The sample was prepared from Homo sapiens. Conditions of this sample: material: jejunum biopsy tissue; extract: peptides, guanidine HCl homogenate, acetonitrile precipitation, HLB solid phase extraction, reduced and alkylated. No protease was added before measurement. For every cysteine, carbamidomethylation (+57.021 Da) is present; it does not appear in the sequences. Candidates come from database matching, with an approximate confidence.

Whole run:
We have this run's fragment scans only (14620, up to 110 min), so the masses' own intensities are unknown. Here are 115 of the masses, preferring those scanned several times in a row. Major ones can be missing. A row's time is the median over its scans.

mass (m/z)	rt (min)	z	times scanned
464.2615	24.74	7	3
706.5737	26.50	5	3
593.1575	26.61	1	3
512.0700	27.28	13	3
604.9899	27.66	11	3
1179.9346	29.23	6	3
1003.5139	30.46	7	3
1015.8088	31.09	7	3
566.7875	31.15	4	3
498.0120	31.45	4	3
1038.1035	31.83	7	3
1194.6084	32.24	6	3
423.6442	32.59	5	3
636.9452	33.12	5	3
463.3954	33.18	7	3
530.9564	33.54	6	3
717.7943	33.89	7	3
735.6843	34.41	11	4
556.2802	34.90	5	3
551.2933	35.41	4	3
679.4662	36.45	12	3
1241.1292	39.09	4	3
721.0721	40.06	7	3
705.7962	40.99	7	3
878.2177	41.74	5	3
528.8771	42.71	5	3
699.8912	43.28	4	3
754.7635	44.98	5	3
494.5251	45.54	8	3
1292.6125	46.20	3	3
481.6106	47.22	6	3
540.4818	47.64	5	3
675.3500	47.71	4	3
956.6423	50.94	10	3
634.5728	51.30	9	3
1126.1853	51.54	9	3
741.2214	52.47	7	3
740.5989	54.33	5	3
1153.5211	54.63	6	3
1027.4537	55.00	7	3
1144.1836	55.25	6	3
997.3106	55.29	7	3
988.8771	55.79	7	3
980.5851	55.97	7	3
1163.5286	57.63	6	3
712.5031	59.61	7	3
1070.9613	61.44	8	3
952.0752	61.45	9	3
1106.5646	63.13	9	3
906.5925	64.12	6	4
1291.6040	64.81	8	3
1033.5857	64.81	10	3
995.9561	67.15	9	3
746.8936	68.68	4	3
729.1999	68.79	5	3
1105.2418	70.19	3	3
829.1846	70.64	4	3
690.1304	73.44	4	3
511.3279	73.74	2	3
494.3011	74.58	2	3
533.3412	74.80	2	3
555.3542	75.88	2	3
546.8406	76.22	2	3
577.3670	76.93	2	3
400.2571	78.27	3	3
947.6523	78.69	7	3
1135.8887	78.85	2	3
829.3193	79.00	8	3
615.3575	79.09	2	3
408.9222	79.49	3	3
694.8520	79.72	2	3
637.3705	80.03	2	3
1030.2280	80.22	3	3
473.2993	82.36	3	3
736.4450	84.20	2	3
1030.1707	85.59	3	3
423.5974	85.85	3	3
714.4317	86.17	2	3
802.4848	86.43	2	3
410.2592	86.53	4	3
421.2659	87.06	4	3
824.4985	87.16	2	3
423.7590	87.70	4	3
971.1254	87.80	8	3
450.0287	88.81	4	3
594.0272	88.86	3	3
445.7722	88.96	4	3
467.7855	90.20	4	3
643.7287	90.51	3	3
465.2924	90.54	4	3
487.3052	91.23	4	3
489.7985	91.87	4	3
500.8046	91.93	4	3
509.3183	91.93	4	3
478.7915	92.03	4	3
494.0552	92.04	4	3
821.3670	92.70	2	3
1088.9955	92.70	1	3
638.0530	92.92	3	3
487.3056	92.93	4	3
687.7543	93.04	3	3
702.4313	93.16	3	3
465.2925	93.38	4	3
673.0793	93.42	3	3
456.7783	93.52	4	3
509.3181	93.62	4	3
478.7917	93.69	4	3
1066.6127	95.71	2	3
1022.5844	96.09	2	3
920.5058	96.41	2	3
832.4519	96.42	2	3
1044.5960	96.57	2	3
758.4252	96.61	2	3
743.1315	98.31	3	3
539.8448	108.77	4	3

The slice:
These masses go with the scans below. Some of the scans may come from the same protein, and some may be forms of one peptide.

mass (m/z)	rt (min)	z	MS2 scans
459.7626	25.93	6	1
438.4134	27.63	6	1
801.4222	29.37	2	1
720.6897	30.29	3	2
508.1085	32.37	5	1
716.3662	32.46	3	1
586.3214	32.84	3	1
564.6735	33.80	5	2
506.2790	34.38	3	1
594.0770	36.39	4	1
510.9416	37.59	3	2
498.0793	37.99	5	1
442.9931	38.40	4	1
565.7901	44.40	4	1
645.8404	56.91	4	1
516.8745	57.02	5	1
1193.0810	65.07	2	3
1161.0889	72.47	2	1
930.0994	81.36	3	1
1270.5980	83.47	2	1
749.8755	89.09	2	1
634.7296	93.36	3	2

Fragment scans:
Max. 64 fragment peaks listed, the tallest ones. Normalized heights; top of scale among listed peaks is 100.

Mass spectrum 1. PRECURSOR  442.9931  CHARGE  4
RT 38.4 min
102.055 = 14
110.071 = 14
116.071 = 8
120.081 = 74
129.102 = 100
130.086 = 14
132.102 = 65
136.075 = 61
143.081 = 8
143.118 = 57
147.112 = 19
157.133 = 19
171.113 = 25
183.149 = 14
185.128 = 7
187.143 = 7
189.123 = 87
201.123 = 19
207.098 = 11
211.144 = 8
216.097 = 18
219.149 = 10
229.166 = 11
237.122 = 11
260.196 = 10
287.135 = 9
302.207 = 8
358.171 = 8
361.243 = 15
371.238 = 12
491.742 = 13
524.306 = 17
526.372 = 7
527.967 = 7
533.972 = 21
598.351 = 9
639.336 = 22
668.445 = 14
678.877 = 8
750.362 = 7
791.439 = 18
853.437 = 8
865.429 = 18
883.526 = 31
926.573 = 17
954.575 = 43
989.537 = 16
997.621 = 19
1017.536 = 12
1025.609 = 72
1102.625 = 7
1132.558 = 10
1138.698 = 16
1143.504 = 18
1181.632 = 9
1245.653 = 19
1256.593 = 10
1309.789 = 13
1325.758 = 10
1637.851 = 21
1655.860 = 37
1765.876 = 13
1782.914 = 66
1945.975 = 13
Proposed sequence: LGGKGYKLSPEDYTLK - 0.99
Matched peaks:
y1-H2O 129.102
Imm-Y 136.075
a2 143.118
y15 1655.860
b2 171.113
y5 639.336
y15-H2O 1637.851
y1 147.112
b12 1245.653
y7 865.429
y4 524.306
y3 361.243
Imm-E 102.055
y1-NH3 130.086
y2 260.196
y6-H2O 750.362

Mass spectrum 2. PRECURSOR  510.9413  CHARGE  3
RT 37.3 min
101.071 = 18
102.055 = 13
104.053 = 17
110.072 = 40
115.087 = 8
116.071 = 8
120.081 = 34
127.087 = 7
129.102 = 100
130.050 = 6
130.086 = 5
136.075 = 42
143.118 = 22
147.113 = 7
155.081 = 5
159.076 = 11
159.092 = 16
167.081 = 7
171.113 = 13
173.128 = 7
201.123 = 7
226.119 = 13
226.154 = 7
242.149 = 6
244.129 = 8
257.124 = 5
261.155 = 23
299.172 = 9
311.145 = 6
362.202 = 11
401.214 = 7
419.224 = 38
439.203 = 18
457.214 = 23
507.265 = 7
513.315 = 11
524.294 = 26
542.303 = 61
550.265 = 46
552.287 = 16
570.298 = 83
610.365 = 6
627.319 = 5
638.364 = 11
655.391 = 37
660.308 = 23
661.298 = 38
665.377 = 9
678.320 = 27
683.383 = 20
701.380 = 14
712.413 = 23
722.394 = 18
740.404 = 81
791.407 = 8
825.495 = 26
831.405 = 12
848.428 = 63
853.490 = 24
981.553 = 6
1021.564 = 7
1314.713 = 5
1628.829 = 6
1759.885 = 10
Proposed sequence: EGRNIIGLQMGTNK - 0.99
Matched peaks:
y1-H2O 129.102
b5 570.298
b7 740.404
y8 848.428
a5 542.303
y5 550.265
y4 419.224
y6-NH3 661.298
a6 655.391
y6 678.320
a8 825.495
b8 853.490
b4 457.214
y6-H2O 660.308
y2 261.155
a7 712.413
int IG-CO 143.118
b6 683.383
b4-H2O 439.203
Imm-Q 101.071
b7-H2O 722.394
Imm-M 104.053
b5-H2O 552.287
y13^2+ 701.380
a1 102.055
int IG 171.113
y8-NH3 831.405
a2 159.076
y3 362.202
int GLQ 299.172
b6-H2O 665.377
y7 791.407
y2-NH3 244.129
y1 147.113
y4-H2O 401.214
b9 981.553
int LQ 242.149
b12-NH3^2+ 627.319
y1-NH3 130.086

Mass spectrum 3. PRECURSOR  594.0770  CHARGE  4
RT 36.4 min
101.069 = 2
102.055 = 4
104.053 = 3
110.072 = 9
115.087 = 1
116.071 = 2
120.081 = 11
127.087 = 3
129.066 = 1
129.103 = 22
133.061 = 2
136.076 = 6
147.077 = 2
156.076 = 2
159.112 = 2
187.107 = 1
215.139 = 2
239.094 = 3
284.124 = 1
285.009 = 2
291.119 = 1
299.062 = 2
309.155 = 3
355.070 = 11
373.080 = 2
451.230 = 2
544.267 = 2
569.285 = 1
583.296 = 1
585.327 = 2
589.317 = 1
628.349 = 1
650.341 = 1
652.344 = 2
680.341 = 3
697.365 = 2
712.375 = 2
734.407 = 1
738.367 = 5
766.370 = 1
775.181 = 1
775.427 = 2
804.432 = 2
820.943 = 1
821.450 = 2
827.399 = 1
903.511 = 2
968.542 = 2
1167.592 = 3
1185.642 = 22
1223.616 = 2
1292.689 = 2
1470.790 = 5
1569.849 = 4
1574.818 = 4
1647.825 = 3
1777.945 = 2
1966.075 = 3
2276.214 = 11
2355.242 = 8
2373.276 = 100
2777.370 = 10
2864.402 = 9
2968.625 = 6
Proposed sequence: PGELAKHAVSEGTKAVTKYTSAK - 0.90
Matched peaks:
precursor 2373.276
y1-H2O 129.103
y22 2276.214
Imm-H 110.072
Imm-Y 136.076
y14 1470.790
y15 1569.849
Imm-E 102.055
a2 127.087
y9 968.542
b9 903.511
y16^2+ isotope 821.450
b8 804.432
y17 1777.945
y16^2+ 820.943
b3 284.124
y5 569.285

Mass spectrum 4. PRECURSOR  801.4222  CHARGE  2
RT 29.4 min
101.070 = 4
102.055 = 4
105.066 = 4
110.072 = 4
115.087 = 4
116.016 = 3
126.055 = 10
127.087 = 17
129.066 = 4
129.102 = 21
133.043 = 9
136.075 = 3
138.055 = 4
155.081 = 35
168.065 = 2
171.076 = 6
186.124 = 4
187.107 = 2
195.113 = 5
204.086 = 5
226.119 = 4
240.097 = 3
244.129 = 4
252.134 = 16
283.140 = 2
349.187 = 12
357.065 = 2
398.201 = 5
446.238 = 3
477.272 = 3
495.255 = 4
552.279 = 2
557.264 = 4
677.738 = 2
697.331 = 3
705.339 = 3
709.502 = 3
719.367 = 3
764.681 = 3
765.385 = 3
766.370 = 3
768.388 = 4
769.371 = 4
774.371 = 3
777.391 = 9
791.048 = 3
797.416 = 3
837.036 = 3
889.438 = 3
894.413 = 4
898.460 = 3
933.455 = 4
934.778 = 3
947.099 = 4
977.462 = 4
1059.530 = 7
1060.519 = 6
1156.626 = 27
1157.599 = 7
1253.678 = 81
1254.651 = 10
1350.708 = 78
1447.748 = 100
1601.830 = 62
Proposed sequence: GPPPPPPGKPQGPPPQG - 0.99
Matched peaks:
y15 1447.748
y13 1253.678
y14 1350.708
precursor 1601.830
b2 155.081
y12 1156.626
a2 127.087
b3 252.134
b4 349.187
y8 777.391
int PP 195.113
y4 398.201
int GK 186.124
y5 495.255
int PQ 226.119
Imm-Q 101.070
b5 446.238
y6 552.279
y3-H2O 283.140

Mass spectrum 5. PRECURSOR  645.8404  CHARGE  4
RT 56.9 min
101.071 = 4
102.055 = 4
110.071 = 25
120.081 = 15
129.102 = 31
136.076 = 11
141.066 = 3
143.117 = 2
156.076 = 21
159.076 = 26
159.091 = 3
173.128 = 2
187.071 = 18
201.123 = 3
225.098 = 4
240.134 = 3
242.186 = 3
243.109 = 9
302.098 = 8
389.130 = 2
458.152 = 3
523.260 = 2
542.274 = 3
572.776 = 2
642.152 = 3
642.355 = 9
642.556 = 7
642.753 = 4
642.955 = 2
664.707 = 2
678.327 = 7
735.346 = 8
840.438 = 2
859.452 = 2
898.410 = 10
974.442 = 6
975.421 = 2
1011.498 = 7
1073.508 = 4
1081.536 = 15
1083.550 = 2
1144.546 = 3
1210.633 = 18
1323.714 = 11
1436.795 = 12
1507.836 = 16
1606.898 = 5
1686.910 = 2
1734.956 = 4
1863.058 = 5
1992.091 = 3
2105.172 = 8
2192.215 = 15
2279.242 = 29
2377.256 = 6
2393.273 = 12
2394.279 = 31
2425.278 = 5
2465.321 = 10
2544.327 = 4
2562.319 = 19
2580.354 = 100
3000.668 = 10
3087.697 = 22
Proposed sequence: DADSSIEKQVALLKALYGHGQISH - 0.99
Matched peaks:
y22 2394.279
y21 2279.242
a2 159.076
Imm-H 110.071
y1 156.076
b2 187.071
y11 1210.633
y14 1507.836
y20 2192.215
y13 1436.795
y12 1323.714
Imm-Y 136.076
y8 898.410
y23 2465.321
y2 243.109
y19 2105.172
b3 302.098
y7 735.346
y9 1011.498
y6 678.327
b9 974.442
y22-NH3 2377.256
y15 1606.898
y17 1863.058
b23 2425.278
y16 1734.956
y2-H2O 225.098
Imm-E 102.055
b10 1073.508
Imm-Q 101.071
y18 1992.091
b11 1144.546
int LK 242.186
b5-H2O 458.152
int SI 201.123
y5-H2O 523.260
y18^3+ 664.707
int SI-CO 173.128
b4 389.130
b11^2+ 572.776

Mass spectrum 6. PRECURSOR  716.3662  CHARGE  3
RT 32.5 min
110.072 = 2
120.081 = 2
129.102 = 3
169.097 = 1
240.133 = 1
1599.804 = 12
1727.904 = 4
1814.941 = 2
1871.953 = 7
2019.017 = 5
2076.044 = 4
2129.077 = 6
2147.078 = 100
Proposed sequence: AGFGSKGSSSSVTSRVYQVSR - 0.90
Matched peaks:
precursor 2147.078
y15 1599.804
y18 1871.953
y19 2019.017
y16 1727.904
y20 2076.044
Imm-F 120.081
y17 1814.941

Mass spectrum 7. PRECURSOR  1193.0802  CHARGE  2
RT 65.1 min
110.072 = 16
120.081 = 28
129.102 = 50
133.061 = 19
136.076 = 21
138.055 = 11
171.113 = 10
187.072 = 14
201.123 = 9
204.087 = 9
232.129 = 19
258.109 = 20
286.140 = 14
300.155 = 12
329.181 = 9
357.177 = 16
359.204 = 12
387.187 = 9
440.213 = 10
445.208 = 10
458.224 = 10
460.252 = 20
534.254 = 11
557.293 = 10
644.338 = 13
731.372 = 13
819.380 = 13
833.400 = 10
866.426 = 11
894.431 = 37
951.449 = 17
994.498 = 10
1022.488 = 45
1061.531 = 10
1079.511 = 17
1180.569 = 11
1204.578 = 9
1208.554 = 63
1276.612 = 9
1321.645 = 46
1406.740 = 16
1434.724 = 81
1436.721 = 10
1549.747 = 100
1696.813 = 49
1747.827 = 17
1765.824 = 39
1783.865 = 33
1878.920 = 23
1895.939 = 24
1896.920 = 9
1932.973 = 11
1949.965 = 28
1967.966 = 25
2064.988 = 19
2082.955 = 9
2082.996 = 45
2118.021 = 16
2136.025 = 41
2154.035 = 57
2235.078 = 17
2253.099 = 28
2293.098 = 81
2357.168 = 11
Proposed sequence: TTRTPSSYGAGELLDFSLADAVN - 0.99
Matched peaks:
b15 1549.747
b14 1434.724
b12 1208.554
b21 2154.035
b16 1696.813
b13 1321.645
b10 1022.488
b20 2082.996
b21-H2O 2136.025
b17-H2O 1765.824
b8 894.431
b17 1783.865
b22 2253.099
b19-H2O 1949.965
Imm-F 120.081
b19 1967.966
b18-H2O 1878.920
Imm-Y 136.076
int AGE 258.109
b4 460.252
y1 133.061
y2 232.129
b20-H2O 2064.988
b9 951.449
b22-H2O 2235.078
b11 1079.511
int ADAV 357.177
y3-NH3 286.140
int GE 187.072
b7 731.372
b6 644.338
y8-NH3 819.380
b3 359.204
int GEL 300.155
a10 994.498
int AV 171.113
int SLAD 387.187
b18 1896.920
int SL 201.123

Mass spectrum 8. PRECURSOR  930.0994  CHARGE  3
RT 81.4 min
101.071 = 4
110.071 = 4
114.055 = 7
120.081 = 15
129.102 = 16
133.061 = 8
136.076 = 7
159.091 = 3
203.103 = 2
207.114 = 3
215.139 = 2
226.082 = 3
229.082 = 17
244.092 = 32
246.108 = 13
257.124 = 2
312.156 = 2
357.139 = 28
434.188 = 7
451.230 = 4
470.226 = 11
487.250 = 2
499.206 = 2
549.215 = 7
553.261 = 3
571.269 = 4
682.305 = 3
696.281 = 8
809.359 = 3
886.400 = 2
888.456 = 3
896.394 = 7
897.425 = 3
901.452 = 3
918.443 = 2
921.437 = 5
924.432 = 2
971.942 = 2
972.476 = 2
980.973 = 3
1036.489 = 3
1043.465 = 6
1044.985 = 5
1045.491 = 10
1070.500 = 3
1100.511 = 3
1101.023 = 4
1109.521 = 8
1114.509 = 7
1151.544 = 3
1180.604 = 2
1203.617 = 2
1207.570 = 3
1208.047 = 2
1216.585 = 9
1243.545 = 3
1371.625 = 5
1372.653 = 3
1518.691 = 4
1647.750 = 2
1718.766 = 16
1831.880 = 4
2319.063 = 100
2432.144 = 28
Proposed sequence: [+42.0106]-ADQLTEEQIAEFKEAFSLFDKDGD - 0.99
Matched peaks:
y20 2319.063
int DQ 244.092
b3 357.139
y21 2432.144
b2 229.082
y15 1718.766
Imm-F 120.081
b4 470.226
y18^2+ isotope 1045.491
y21^2+ 1216.585
y6 696.281
y19^2+ 1109.521
y10 1114.509
y4 434.188
y8 896.394
b1 114.055
y5 549.215
y9 1043.465
y18^2+ 1044.985
y12 1371.625
Imm-Q 101.071
b5 571.269
y16 1831.880
y13 1518.691
b5-H2O 553.261
y21-H2O^2+ 1207.570
y20-NH3^2+ 1151.544
y18-NH3^2+ 1036.489
b9 1070.500
y19-H2O^2+ 1100.511
y11 1243.545
b6-H2O 682.305
y7 809.359
y17-NH3^2+ 971.942
int LT 215.139
precursor-NH3^3+ 924.432
y14 1647.750
y21-NH3^2+ 1208.047

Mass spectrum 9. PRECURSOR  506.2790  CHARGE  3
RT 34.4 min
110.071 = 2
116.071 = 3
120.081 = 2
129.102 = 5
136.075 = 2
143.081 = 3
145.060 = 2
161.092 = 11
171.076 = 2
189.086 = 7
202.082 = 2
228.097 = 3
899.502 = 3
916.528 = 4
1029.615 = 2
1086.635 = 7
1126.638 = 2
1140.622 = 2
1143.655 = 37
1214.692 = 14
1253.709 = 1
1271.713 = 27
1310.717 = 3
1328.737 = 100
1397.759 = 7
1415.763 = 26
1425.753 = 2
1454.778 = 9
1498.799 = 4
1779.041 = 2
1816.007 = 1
Proposed sequence: TSGGAGGLGSLRASRLG - 0.99
Matched peaks:
y15 1328.737
y12 1143.655
y14 1271.713
y16 1415.763
y13 1214.692
a2 161.092
y11 1086.635
b2 189.086
y16-H2O 1397.759
y9 916.528
y9-NH3 899.502
b3-H2O 228.097
int SG 145.060
y10 1029.615
b2-H2O 171.076
int SGG 202.082
y12-NH3 1126.638
y14-H2O 1253.709

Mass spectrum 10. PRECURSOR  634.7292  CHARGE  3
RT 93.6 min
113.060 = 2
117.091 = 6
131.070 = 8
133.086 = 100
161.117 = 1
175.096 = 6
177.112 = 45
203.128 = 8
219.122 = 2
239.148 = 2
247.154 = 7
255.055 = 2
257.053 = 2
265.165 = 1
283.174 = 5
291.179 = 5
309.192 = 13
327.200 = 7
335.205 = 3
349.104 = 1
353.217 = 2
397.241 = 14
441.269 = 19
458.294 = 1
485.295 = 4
Proposed sequence: unknown

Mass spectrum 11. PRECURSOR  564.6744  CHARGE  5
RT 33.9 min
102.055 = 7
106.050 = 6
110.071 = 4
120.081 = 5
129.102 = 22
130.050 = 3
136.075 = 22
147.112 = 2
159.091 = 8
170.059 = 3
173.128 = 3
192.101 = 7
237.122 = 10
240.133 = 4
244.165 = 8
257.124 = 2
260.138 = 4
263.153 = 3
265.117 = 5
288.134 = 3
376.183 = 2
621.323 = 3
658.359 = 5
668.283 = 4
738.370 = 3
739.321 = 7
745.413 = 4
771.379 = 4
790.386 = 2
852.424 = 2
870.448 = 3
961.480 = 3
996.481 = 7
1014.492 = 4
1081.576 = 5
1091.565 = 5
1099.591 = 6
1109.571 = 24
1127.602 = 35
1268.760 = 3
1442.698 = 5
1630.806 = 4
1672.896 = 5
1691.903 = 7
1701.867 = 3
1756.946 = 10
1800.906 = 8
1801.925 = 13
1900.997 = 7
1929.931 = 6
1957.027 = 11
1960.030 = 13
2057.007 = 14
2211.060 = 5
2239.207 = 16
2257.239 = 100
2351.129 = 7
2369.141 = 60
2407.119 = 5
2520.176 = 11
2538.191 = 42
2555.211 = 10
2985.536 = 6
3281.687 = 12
Proposed sequence: YTWGTEEFERSKRKNPAAYENDK - 0.90
Matched peaks:
y20 2369.141
y21-NH3 2538.191
Imm-Y 136.075
y1-H2O 129.102
y21 2555.211
a2 237.122
Imm-W 159.091
y6 739.321
b16-H2O^2+ 996.481
Imm-E 102.055
y20-H2O 2351.129
y18 2211.060
Imm-F 120.081
b2 265.117
y19^3+ 771.379
y5 668.283
int PAA 240.133
y1 147.112
y21^3+ 852.424
y3 376.183
y20^3+ 790.386

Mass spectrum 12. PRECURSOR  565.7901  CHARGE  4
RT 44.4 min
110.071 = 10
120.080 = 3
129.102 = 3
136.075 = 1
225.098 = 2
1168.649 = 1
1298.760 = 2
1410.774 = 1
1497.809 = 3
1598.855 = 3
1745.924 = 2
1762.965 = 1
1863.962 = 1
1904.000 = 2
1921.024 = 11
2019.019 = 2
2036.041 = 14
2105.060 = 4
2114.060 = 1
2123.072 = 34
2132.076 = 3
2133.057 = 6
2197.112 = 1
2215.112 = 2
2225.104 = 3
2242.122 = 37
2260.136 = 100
Proposed sequence: HSDGTFTSELSRLREGARLQ - 0.90
Matched peaks:
precursor 2260.136
y19 2123.072
y18 2036.041
y17 1921.024
Imm-H 110.071
y19-H2O 2105.060
y13-NH3 1497.809
Imm-F 120.080
y14-NH3 1598.855
b2 225.098
y18-NH3 2019.019
y15-NH3 1745.924
y17-NH3 1904.000
y11 1298.760
y12-NH3 1410.774
y15 1762.965
b19 2114.060
y10-NH3 1168.649

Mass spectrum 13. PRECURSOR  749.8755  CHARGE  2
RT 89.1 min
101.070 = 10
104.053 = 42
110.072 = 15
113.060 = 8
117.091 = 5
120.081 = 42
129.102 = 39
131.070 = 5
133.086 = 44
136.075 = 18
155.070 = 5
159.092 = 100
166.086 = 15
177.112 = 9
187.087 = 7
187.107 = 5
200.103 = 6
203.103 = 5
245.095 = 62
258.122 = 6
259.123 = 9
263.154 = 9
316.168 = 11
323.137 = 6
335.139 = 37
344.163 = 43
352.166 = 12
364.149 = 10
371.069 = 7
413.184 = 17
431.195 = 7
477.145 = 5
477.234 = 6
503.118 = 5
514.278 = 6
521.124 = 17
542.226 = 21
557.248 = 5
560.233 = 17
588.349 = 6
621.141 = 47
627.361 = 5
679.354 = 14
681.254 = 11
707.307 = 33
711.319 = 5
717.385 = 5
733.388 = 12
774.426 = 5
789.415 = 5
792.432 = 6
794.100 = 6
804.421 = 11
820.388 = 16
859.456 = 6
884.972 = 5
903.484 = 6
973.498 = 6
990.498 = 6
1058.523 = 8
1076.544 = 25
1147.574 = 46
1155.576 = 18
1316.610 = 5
Proposed sequence: [+42.0106]-AMVSEFLKQAWF - 0.99
Matched peaks:
Imm-W 159.092
b2 245.095
b10 1147.574
b3 344.163
Imm-M 104.053
Imm-F 120.081
b6 707.307
b9 1076.544
b5-H2O 542.226
y9 1155.576
b5 560.233
b4-H2O 413.184
b7 820.388
y1 166.086
y5 679.354
y2 352.166
a3 316.168
int SEF 364.149
Imm-Q 101.070
b9-H2O 1058.523
b4 431.195
int KQAW 514.278
int SEFL 477.234
y6 792.432
int AW 258.122
int QA 200.103
b11-NH3 1316.610
int VS 187.107

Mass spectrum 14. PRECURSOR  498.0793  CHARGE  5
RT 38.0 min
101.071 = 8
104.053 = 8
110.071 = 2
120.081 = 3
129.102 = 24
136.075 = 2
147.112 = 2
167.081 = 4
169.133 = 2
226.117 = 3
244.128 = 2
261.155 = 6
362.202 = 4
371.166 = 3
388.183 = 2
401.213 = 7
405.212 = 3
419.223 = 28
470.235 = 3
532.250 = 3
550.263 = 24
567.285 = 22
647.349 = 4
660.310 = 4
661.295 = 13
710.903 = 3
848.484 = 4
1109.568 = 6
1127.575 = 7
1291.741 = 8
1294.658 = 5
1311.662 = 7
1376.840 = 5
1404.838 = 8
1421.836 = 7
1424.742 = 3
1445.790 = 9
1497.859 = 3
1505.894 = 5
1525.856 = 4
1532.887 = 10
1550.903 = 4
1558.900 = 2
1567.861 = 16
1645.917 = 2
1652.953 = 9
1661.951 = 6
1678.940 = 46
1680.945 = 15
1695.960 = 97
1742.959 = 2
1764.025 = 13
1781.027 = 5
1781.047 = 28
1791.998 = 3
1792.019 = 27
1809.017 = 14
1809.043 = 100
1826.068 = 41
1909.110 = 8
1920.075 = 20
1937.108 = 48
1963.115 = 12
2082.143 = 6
Relative to scan 2, this peptide measures about 955.56 Da heavier. The peaks in common include that scan's y1, y2, y3, y4 and y5. Moved by the same mass: that scan's b5 to 1525.856 (b13 here), b7 to 1695.960 (b15 here), b8 to 1809.043 (b16 here), b9 to 1937.108 (b17 here).
Proposed sequence: KFEPGKLREGRNIIGLQMGTNK - 0.90
Matched peaks:
b16 1809.043
b15 1695.960
b17 1937.108
b15-NH3 1678.940
y4 419.223
a16 1781.047
b16-NH3 1792.019
y1-H2O 129.102
y5 550.263
b17-NH3 1920.075
y6-NH3 661.295
Imm-Q 101.071
a17 1909.110
Imm-M 104.053
y4-H2O 401.213
y19 2082.143
y2 261.155
b15^2+ 848.484
y3 362.202
b13 1525.856
y6-H2O 660.310
Imm-F 120.081
a13 1497.859
b3 405.212
y5-H2O 532.250
y1 147.112
y2-NH3 244.128
b3-NH3 388.183

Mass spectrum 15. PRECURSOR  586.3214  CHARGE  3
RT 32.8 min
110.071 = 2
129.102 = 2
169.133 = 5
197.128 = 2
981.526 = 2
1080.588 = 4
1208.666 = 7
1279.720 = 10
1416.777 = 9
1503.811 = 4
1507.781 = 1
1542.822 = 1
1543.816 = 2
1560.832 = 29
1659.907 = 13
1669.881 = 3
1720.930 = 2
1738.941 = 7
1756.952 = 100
Proposed sequence: PVGSHAKVSSPQPRGPR - 0.99
Matched peaks:
precursor 1756.952
y15 1560.832
y16 1659.907
y12 1279.720
y13 1416.777
a2 169.133
y14 1503.811
y10 1080.588
Imm-H 110.071
y9 981.526
y15-NH3 1543.816
b2 197.128
y15-H2O 1542.822

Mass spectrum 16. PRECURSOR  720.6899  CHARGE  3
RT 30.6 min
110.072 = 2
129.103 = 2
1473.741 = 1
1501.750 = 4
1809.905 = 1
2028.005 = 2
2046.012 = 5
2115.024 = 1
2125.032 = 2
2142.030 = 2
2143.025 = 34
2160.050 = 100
Proposed sequence: [+42.0106]-SETSRTAFGGRRAVPPNNSN - 0.60
Matched peaks:
precursor 2160.050
b14-NH3 1501.750
b19 2028.005
b17-NH3 1809.905

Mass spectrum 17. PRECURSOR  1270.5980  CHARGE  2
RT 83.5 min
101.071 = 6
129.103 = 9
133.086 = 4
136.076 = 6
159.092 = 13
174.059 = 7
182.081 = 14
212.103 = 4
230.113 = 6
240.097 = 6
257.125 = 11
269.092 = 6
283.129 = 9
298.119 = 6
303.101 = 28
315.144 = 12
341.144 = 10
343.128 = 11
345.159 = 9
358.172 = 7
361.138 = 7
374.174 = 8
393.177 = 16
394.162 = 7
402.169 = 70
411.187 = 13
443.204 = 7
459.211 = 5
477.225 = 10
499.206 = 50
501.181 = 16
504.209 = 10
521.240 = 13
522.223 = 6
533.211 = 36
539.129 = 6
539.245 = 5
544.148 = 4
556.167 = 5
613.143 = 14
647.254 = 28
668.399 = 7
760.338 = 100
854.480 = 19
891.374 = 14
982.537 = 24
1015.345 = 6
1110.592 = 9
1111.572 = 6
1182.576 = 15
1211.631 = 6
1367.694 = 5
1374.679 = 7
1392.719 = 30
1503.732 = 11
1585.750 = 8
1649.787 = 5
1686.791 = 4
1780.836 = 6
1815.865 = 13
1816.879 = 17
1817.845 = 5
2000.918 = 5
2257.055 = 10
Proposed sequence: [+42.0106]-MEVMNLMEQPIKVTEWQQTY - 0.99
Matched peaks:
b6 760.338
b3 402.169
b4 533.211
y11 1392.719
b5 647.254
b2 303.101
b15 isotope 1816.879
y3-H2O 393.177
y9 1182.576
b7 891.374
y1 182.081
Imm-W 159.092
b15 1815.865
y3 411.187
y4-H2O 521.240
int WQ 315.144
y12-NH3 1503.732
int QQ 257.125
y2 283.129
int VMN 345.159
a3 374.174
int PIKVTE 668.399
y3-NH3 394.162
int WQQ 443.204
int QQT 358.172
b1 174.059
int QT 230.113
Imm-Q 101.071
Imm-Y 136.076
y14 1780.836
y4-NH3 522.223
y4 539.245
int QT-H2O 212.103

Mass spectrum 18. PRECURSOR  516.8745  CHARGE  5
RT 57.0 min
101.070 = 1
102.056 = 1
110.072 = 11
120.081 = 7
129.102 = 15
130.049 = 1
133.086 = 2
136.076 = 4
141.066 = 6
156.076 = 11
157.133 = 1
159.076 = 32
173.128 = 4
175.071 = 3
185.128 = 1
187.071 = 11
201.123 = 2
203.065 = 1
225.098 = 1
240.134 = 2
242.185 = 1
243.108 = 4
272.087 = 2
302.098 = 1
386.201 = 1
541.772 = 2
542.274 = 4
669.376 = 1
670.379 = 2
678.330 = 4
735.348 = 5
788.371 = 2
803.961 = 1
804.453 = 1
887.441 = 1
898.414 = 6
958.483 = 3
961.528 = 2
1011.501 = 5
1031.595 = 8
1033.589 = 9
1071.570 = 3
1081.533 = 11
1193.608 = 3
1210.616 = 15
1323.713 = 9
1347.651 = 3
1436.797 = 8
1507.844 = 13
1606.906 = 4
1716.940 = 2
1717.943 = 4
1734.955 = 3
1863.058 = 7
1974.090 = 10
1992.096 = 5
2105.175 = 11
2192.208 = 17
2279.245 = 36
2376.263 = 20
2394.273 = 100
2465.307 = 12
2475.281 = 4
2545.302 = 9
The same neutral mass as scan 5, in a different charge state and at about the same time. Recurring here: that scan's y16, y17, y18, y19, y20, y21, y22 and y23.
Proposed sequence: DADSSIEKQVALLKALYGHGQISH - 0.99
Matched peaks:
y22 2394.273
y21 2279.245
a2 159.076
y22-H2O 2376.263
y20 2192.208
y14 1507.844
y23 2465.307
y19 2105.175
b2 187.071
y1 156.076
Imm-H 110.072
y18-H2O 1974.090
y12 1323.713
y13 1436.797
y17 1863.058
y8 898.414
y18 1992.096
y7 735.348
y9 1011.501
int SI-CO 173.128
y6 678.330
y16-NH3 1717.943
y2 243.108
Imm-Y 136.076
y15 1606.906
y11-NH3 1193.608
int SS 175.071
y16 1734.955
int SI 201.123
y10^2+ 541.772
y16-H2O 1716.940
int DS 203.065
Imm-E 102.056
y2-H2O 225.098
int AL-CO 157.133
int LK 242.185
int AL 185.128
Imm-Q 101.070
b3 302.098
int EKQ 386.201
y15^2+ 803.961

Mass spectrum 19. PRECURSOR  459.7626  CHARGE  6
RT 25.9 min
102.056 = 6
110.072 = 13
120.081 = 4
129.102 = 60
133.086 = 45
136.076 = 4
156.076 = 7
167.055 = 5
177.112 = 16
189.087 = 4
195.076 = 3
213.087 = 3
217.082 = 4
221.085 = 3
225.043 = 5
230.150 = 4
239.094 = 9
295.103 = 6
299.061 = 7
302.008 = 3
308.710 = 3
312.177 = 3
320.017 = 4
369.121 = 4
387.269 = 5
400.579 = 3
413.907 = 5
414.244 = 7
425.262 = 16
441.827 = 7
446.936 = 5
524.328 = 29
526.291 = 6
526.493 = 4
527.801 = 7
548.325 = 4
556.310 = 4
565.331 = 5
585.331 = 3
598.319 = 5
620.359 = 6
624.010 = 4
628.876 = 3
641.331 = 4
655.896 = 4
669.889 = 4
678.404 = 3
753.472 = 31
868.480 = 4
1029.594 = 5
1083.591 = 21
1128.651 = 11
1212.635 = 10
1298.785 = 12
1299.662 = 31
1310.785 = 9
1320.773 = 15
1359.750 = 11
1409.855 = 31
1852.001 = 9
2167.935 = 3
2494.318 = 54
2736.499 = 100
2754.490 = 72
Proposed sequence: KTTTRRIVDGKVVSETNDTKVLRH - 0.99
Matched peaks:
y6 753.472
y11 1299.662
y4 524.328
y9 1083.591
y3 425.262
Imm-H 110.072
b10 1128.651
y10 1212.635
y1 156.076
b9-NH3^2+ 527.801
b11-NH3^2+ 620.359
Imm-E 102.056
y11-H2O^2+ 641.331
b12-NH3^2+ 669.889
b10-NH3^2+ 556.310
b2 230.150
b11^2+ 628.876
y2 312.177
b12^2+ 678.404

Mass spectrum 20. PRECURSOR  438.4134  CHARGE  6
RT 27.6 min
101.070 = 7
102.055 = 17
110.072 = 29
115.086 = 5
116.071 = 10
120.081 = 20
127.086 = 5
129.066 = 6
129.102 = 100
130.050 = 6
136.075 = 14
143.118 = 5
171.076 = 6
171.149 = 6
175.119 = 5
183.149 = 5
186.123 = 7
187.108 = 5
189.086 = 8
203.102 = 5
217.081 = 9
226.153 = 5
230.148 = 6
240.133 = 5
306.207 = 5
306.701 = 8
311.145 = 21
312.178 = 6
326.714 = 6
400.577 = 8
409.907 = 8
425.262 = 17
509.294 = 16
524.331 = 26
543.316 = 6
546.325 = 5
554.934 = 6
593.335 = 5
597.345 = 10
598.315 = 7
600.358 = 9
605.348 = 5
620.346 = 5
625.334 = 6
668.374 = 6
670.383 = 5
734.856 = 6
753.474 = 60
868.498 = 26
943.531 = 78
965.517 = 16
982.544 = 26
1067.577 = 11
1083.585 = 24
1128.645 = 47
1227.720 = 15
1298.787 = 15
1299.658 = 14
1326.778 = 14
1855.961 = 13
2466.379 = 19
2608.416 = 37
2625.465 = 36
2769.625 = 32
Relative to scan 19, the neutral mass is about 128.10 Da lighter. Recurring here: that scan's y2, y3, y4, y6, y9 and y11.
Proposed sequence: TTTRRIVDGKVVSETNDTKVLRH - 0.99
Matched peaks:
b8 943.531
y6 753.474
b10 1128.645
Imm-H 110.072
y8 982.544
y4 524.331
y7 868.498
y9 1083.585
y3 425.262
Imm-E 102.055
y8-NH3 965.517
b11 1227.720
a12 1298.787
y11 1299.658
b12 1326.778
b17-NH3 1855.961
int SE 217.081
b11^3+ 409.907
int SE-CO 189.086
int GK 186.123
y10-NH3^2+ 598.315
y5^2+ 326.714
int TK 230.148
y2 312.178
b11-H2O^2+ 605.348
b2 203.102
int VS 187.108

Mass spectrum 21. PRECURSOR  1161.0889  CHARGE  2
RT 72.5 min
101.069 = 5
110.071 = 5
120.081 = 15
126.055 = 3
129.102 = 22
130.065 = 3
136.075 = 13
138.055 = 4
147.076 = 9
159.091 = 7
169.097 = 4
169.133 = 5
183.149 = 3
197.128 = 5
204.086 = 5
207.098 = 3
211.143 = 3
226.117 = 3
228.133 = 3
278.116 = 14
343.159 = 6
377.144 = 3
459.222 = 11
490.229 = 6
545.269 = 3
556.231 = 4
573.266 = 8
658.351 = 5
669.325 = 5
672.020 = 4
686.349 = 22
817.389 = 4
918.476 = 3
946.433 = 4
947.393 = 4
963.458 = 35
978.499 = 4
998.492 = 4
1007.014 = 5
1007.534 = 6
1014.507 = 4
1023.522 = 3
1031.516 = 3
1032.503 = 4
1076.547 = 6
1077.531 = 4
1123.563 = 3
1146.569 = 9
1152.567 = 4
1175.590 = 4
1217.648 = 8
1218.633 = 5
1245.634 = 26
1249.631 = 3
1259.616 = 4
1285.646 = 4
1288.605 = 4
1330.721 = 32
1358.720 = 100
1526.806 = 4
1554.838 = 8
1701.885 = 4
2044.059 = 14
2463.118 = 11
Proposed sequence: MAYPRISVNNVLPVFDNLMQ - 0.90
Matched peaks:
b12 1358.720
y8 963.458
a12 1330.721
b11 1245.634
int PVFDNL 686.349
Imm-F 120.081
b18 2044.059
y2 278.116
Imm-Y 136.075
int PVFD 459.222
b10 1146.569
y1 147.076
b14 1554.838
int PVFDN 573.266
a11 1217.648
y9 1076.547
int DNL 343.159
int FDNL 490.229
int PV 197.128
Imm-Q 101.069
int PV-CO 169.133
precursor-NH3^2+ 1152.567
b9-H2O 1014.507
y8-NH3 946.433
int LP-CO 183.149
b8 918.476
int NL 228.133
int FDN 377.144
int LP 211.143

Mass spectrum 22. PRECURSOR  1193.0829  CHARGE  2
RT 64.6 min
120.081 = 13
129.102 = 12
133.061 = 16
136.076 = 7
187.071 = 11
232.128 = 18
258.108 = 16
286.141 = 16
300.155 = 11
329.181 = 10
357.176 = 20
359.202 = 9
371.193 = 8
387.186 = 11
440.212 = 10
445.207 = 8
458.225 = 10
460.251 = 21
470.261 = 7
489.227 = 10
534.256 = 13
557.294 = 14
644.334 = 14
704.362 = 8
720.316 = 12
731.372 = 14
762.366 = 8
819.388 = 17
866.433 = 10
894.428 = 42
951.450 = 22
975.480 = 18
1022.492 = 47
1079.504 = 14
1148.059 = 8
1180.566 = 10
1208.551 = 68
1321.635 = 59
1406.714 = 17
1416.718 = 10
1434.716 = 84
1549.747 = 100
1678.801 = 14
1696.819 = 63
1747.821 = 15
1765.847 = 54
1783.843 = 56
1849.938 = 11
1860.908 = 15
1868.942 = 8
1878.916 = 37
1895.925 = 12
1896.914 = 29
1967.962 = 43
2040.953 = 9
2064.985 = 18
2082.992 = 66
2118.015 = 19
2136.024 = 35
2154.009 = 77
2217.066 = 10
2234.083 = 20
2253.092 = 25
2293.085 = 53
The same precursor as scan 7. Recurring here: that scan's b17, b18, b19, b20, b21, b22, y1 and y2.
Proposed sequence: TTRTPSSYGAGELLDFSLADAVN - 0.99
Matched peaks:
b15 1549.747
b14 1434.716
b21 2154.009
b12 1208.551
b20 2082.992
b16 1696.819
b13 1321.635
b17 1783.843
b17-H2O 1765.847
b10 1022.492
b19 1967.962
b8 894.428
b18-H2O 1878.916
b21-H2O 2136.024
b18 1896.914
b22 2253.092
b9 951.450
b4 460.251
int ADAV 357.176
y2 232.128
b20-H2O 2064.985
b19-H2O^2+ 975.480
y8-NH3 819.388
a14 1406.714
int AGE 258.108
y3-NH3 286.141
y1 133.061
b11 1079.504
b6 644.334
b16-H2O 1678.801
b7 731.372
Imm-F 120.081
int SLAD 387.186
int GEL 300.155
int GE 187.071
y5 489.227
b14-H2O 1416.718
a8 866.433
b3 359.202
int AGEL 371.193
a18 1868.942
Imm-Y 136.076

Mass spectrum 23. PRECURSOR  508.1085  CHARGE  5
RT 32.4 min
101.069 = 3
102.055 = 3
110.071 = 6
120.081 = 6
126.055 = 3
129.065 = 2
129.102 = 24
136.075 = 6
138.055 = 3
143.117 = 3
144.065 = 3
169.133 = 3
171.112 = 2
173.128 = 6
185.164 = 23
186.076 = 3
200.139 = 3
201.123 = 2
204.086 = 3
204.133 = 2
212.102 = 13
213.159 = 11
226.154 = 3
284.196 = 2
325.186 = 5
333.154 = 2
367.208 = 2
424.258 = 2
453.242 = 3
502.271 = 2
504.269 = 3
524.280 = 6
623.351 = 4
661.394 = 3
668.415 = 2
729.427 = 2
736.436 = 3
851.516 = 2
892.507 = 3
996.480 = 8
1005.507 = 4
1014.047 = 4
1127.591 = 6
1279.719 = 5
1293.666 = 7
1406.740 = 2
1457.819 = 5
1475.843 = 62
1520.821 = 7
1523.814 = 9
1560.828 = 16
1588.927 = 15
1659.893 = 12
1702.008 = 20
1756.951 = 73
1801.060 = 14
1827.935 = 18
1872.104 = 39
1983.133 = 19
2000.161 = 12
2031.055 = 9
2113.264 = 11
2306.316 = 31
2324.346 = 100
Proposed sequence: VLPNIQAVLLPKKTESHHKAKGK - 0.99
Matched peaks:
y21 2324.346
y13 1475.843
y17 1872.104
y21-H2O 2306.316
y1-H2O 129.102
a2 185.164
y15 1702.008
y18-NH3 1983.133
y14 1588.927
y16 1801.060
int PN 212.102
y18 2000.161
y19 2113.264
b2 213.159
Imm-H 110.071
int PNIQA 524.280
int LPN 325.186
y13-H2O 1457.819
int PNIQAV 623.351
b7 736.436
int PNIQ 453.242
y8 892.507
Imm-E 102.055
int AV-CO 143.117
int KA 200.139
int PK 226.154
Imm-Q 101.069
y13-H2O^2+ 729.427
int AVL 284.196
y6 668.415
b4 424.258
y15^2+ 851.516
y2 204.133
int AV 171.112
y9-H2O^2+ 502.271

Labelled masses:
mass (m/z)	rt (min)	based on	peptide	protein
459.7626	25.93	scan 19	KTTTRRIVDGKVVSETNDTKVLRH	KRT18 (or a close relative)
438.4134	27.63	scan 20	TTTRRIVDGKVVSETNDTKVLRH	KRT18 (or a close relative)
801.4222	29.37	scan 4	GPPPPPPGKPQGPPPQG	PRH1
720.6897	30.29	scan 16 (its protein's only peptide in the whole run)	[+42.0106]-SETSRTAFGGRRAVPPNNSN (uncertain)	F13A1, if the peptide is right (rests on one peptide)
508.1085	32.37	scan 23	VLPNIQAVLLPKKTESHHKAKGK	H2AC4 (or a close relative)
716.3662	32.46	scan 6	AGFGSKGSSSSVTSRVYQVSR	DES
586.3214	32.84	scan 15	PVGSHAKVSSPQPRGPR	GIP
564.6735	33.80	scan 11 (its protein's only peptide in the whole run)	YTWGTEEFERSKRKNPAAYENDK	UQCRQ (rests on one peptide)
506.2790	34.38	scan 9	TSGGAGGLGSLRASRLG	DES
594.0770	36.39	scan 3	PGELAKHAVSEGTKAVTKYTSAK	H2BC11 (or a close relative)
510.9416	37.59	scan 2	EGRNIIGLQMGTNK	CNN1
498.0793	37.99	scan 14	KFEPGKLREGRNIIGLQMGTNK	CNN1
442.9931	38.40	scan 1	LGGKGYKLSPEDYTLK	CTSD
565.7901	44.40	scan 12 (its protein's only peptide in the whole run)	HSDGTFTSELSRLREGARLQ	SCT (rests on one peptide)
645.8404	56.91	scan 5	DADSSIEKQVALLKALYGHGQISH	TAC1
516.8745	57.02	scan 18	DADSSIEKQVALLKALYGHGQISH	TAC1
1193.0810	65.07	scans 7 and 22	TTRTPSSYGAGELLDFSLADAVN	DES
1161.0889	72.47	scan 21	MAYPRISVNNVLPVFDNLMQ	CTSD
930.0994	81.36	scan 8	[+42.0106]-ADQLTEEQIAEFKEAFSLFDKDGD	CALM1
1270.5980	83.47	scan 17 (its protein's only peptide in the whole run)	[+42.0106]-MEVMNLMEQPIKVTEWQQTY	JUP (rests on one peptide)
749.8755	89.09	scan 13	[+42.0106]-AMVSEFLKQAWF	ANXA1
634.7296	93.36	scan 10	unlabelled	-

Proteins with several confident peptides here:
- Scans 1 and 21: 2 peptides of Cathepsin D (CTSD, P07339). These scans cover residues 201-220 and 342-357 of its 412 residues.
- Scans 2 and 14: 2 peptides of Calponin-1 (CNN1, P51911). These scans cover residues 151-172 of its 297 residues.
- Scans 6, 7, 9 and 22: 3 peptides of Desmin (DES, P17661). These scans cover residues 38-98 of its 470 residues.
- Scans 19 and 20: 2 peptides of Keratin, type I cytoskeletal 18 (KRT18, P05783). These scans cover residues 407-430 of its 430 residues.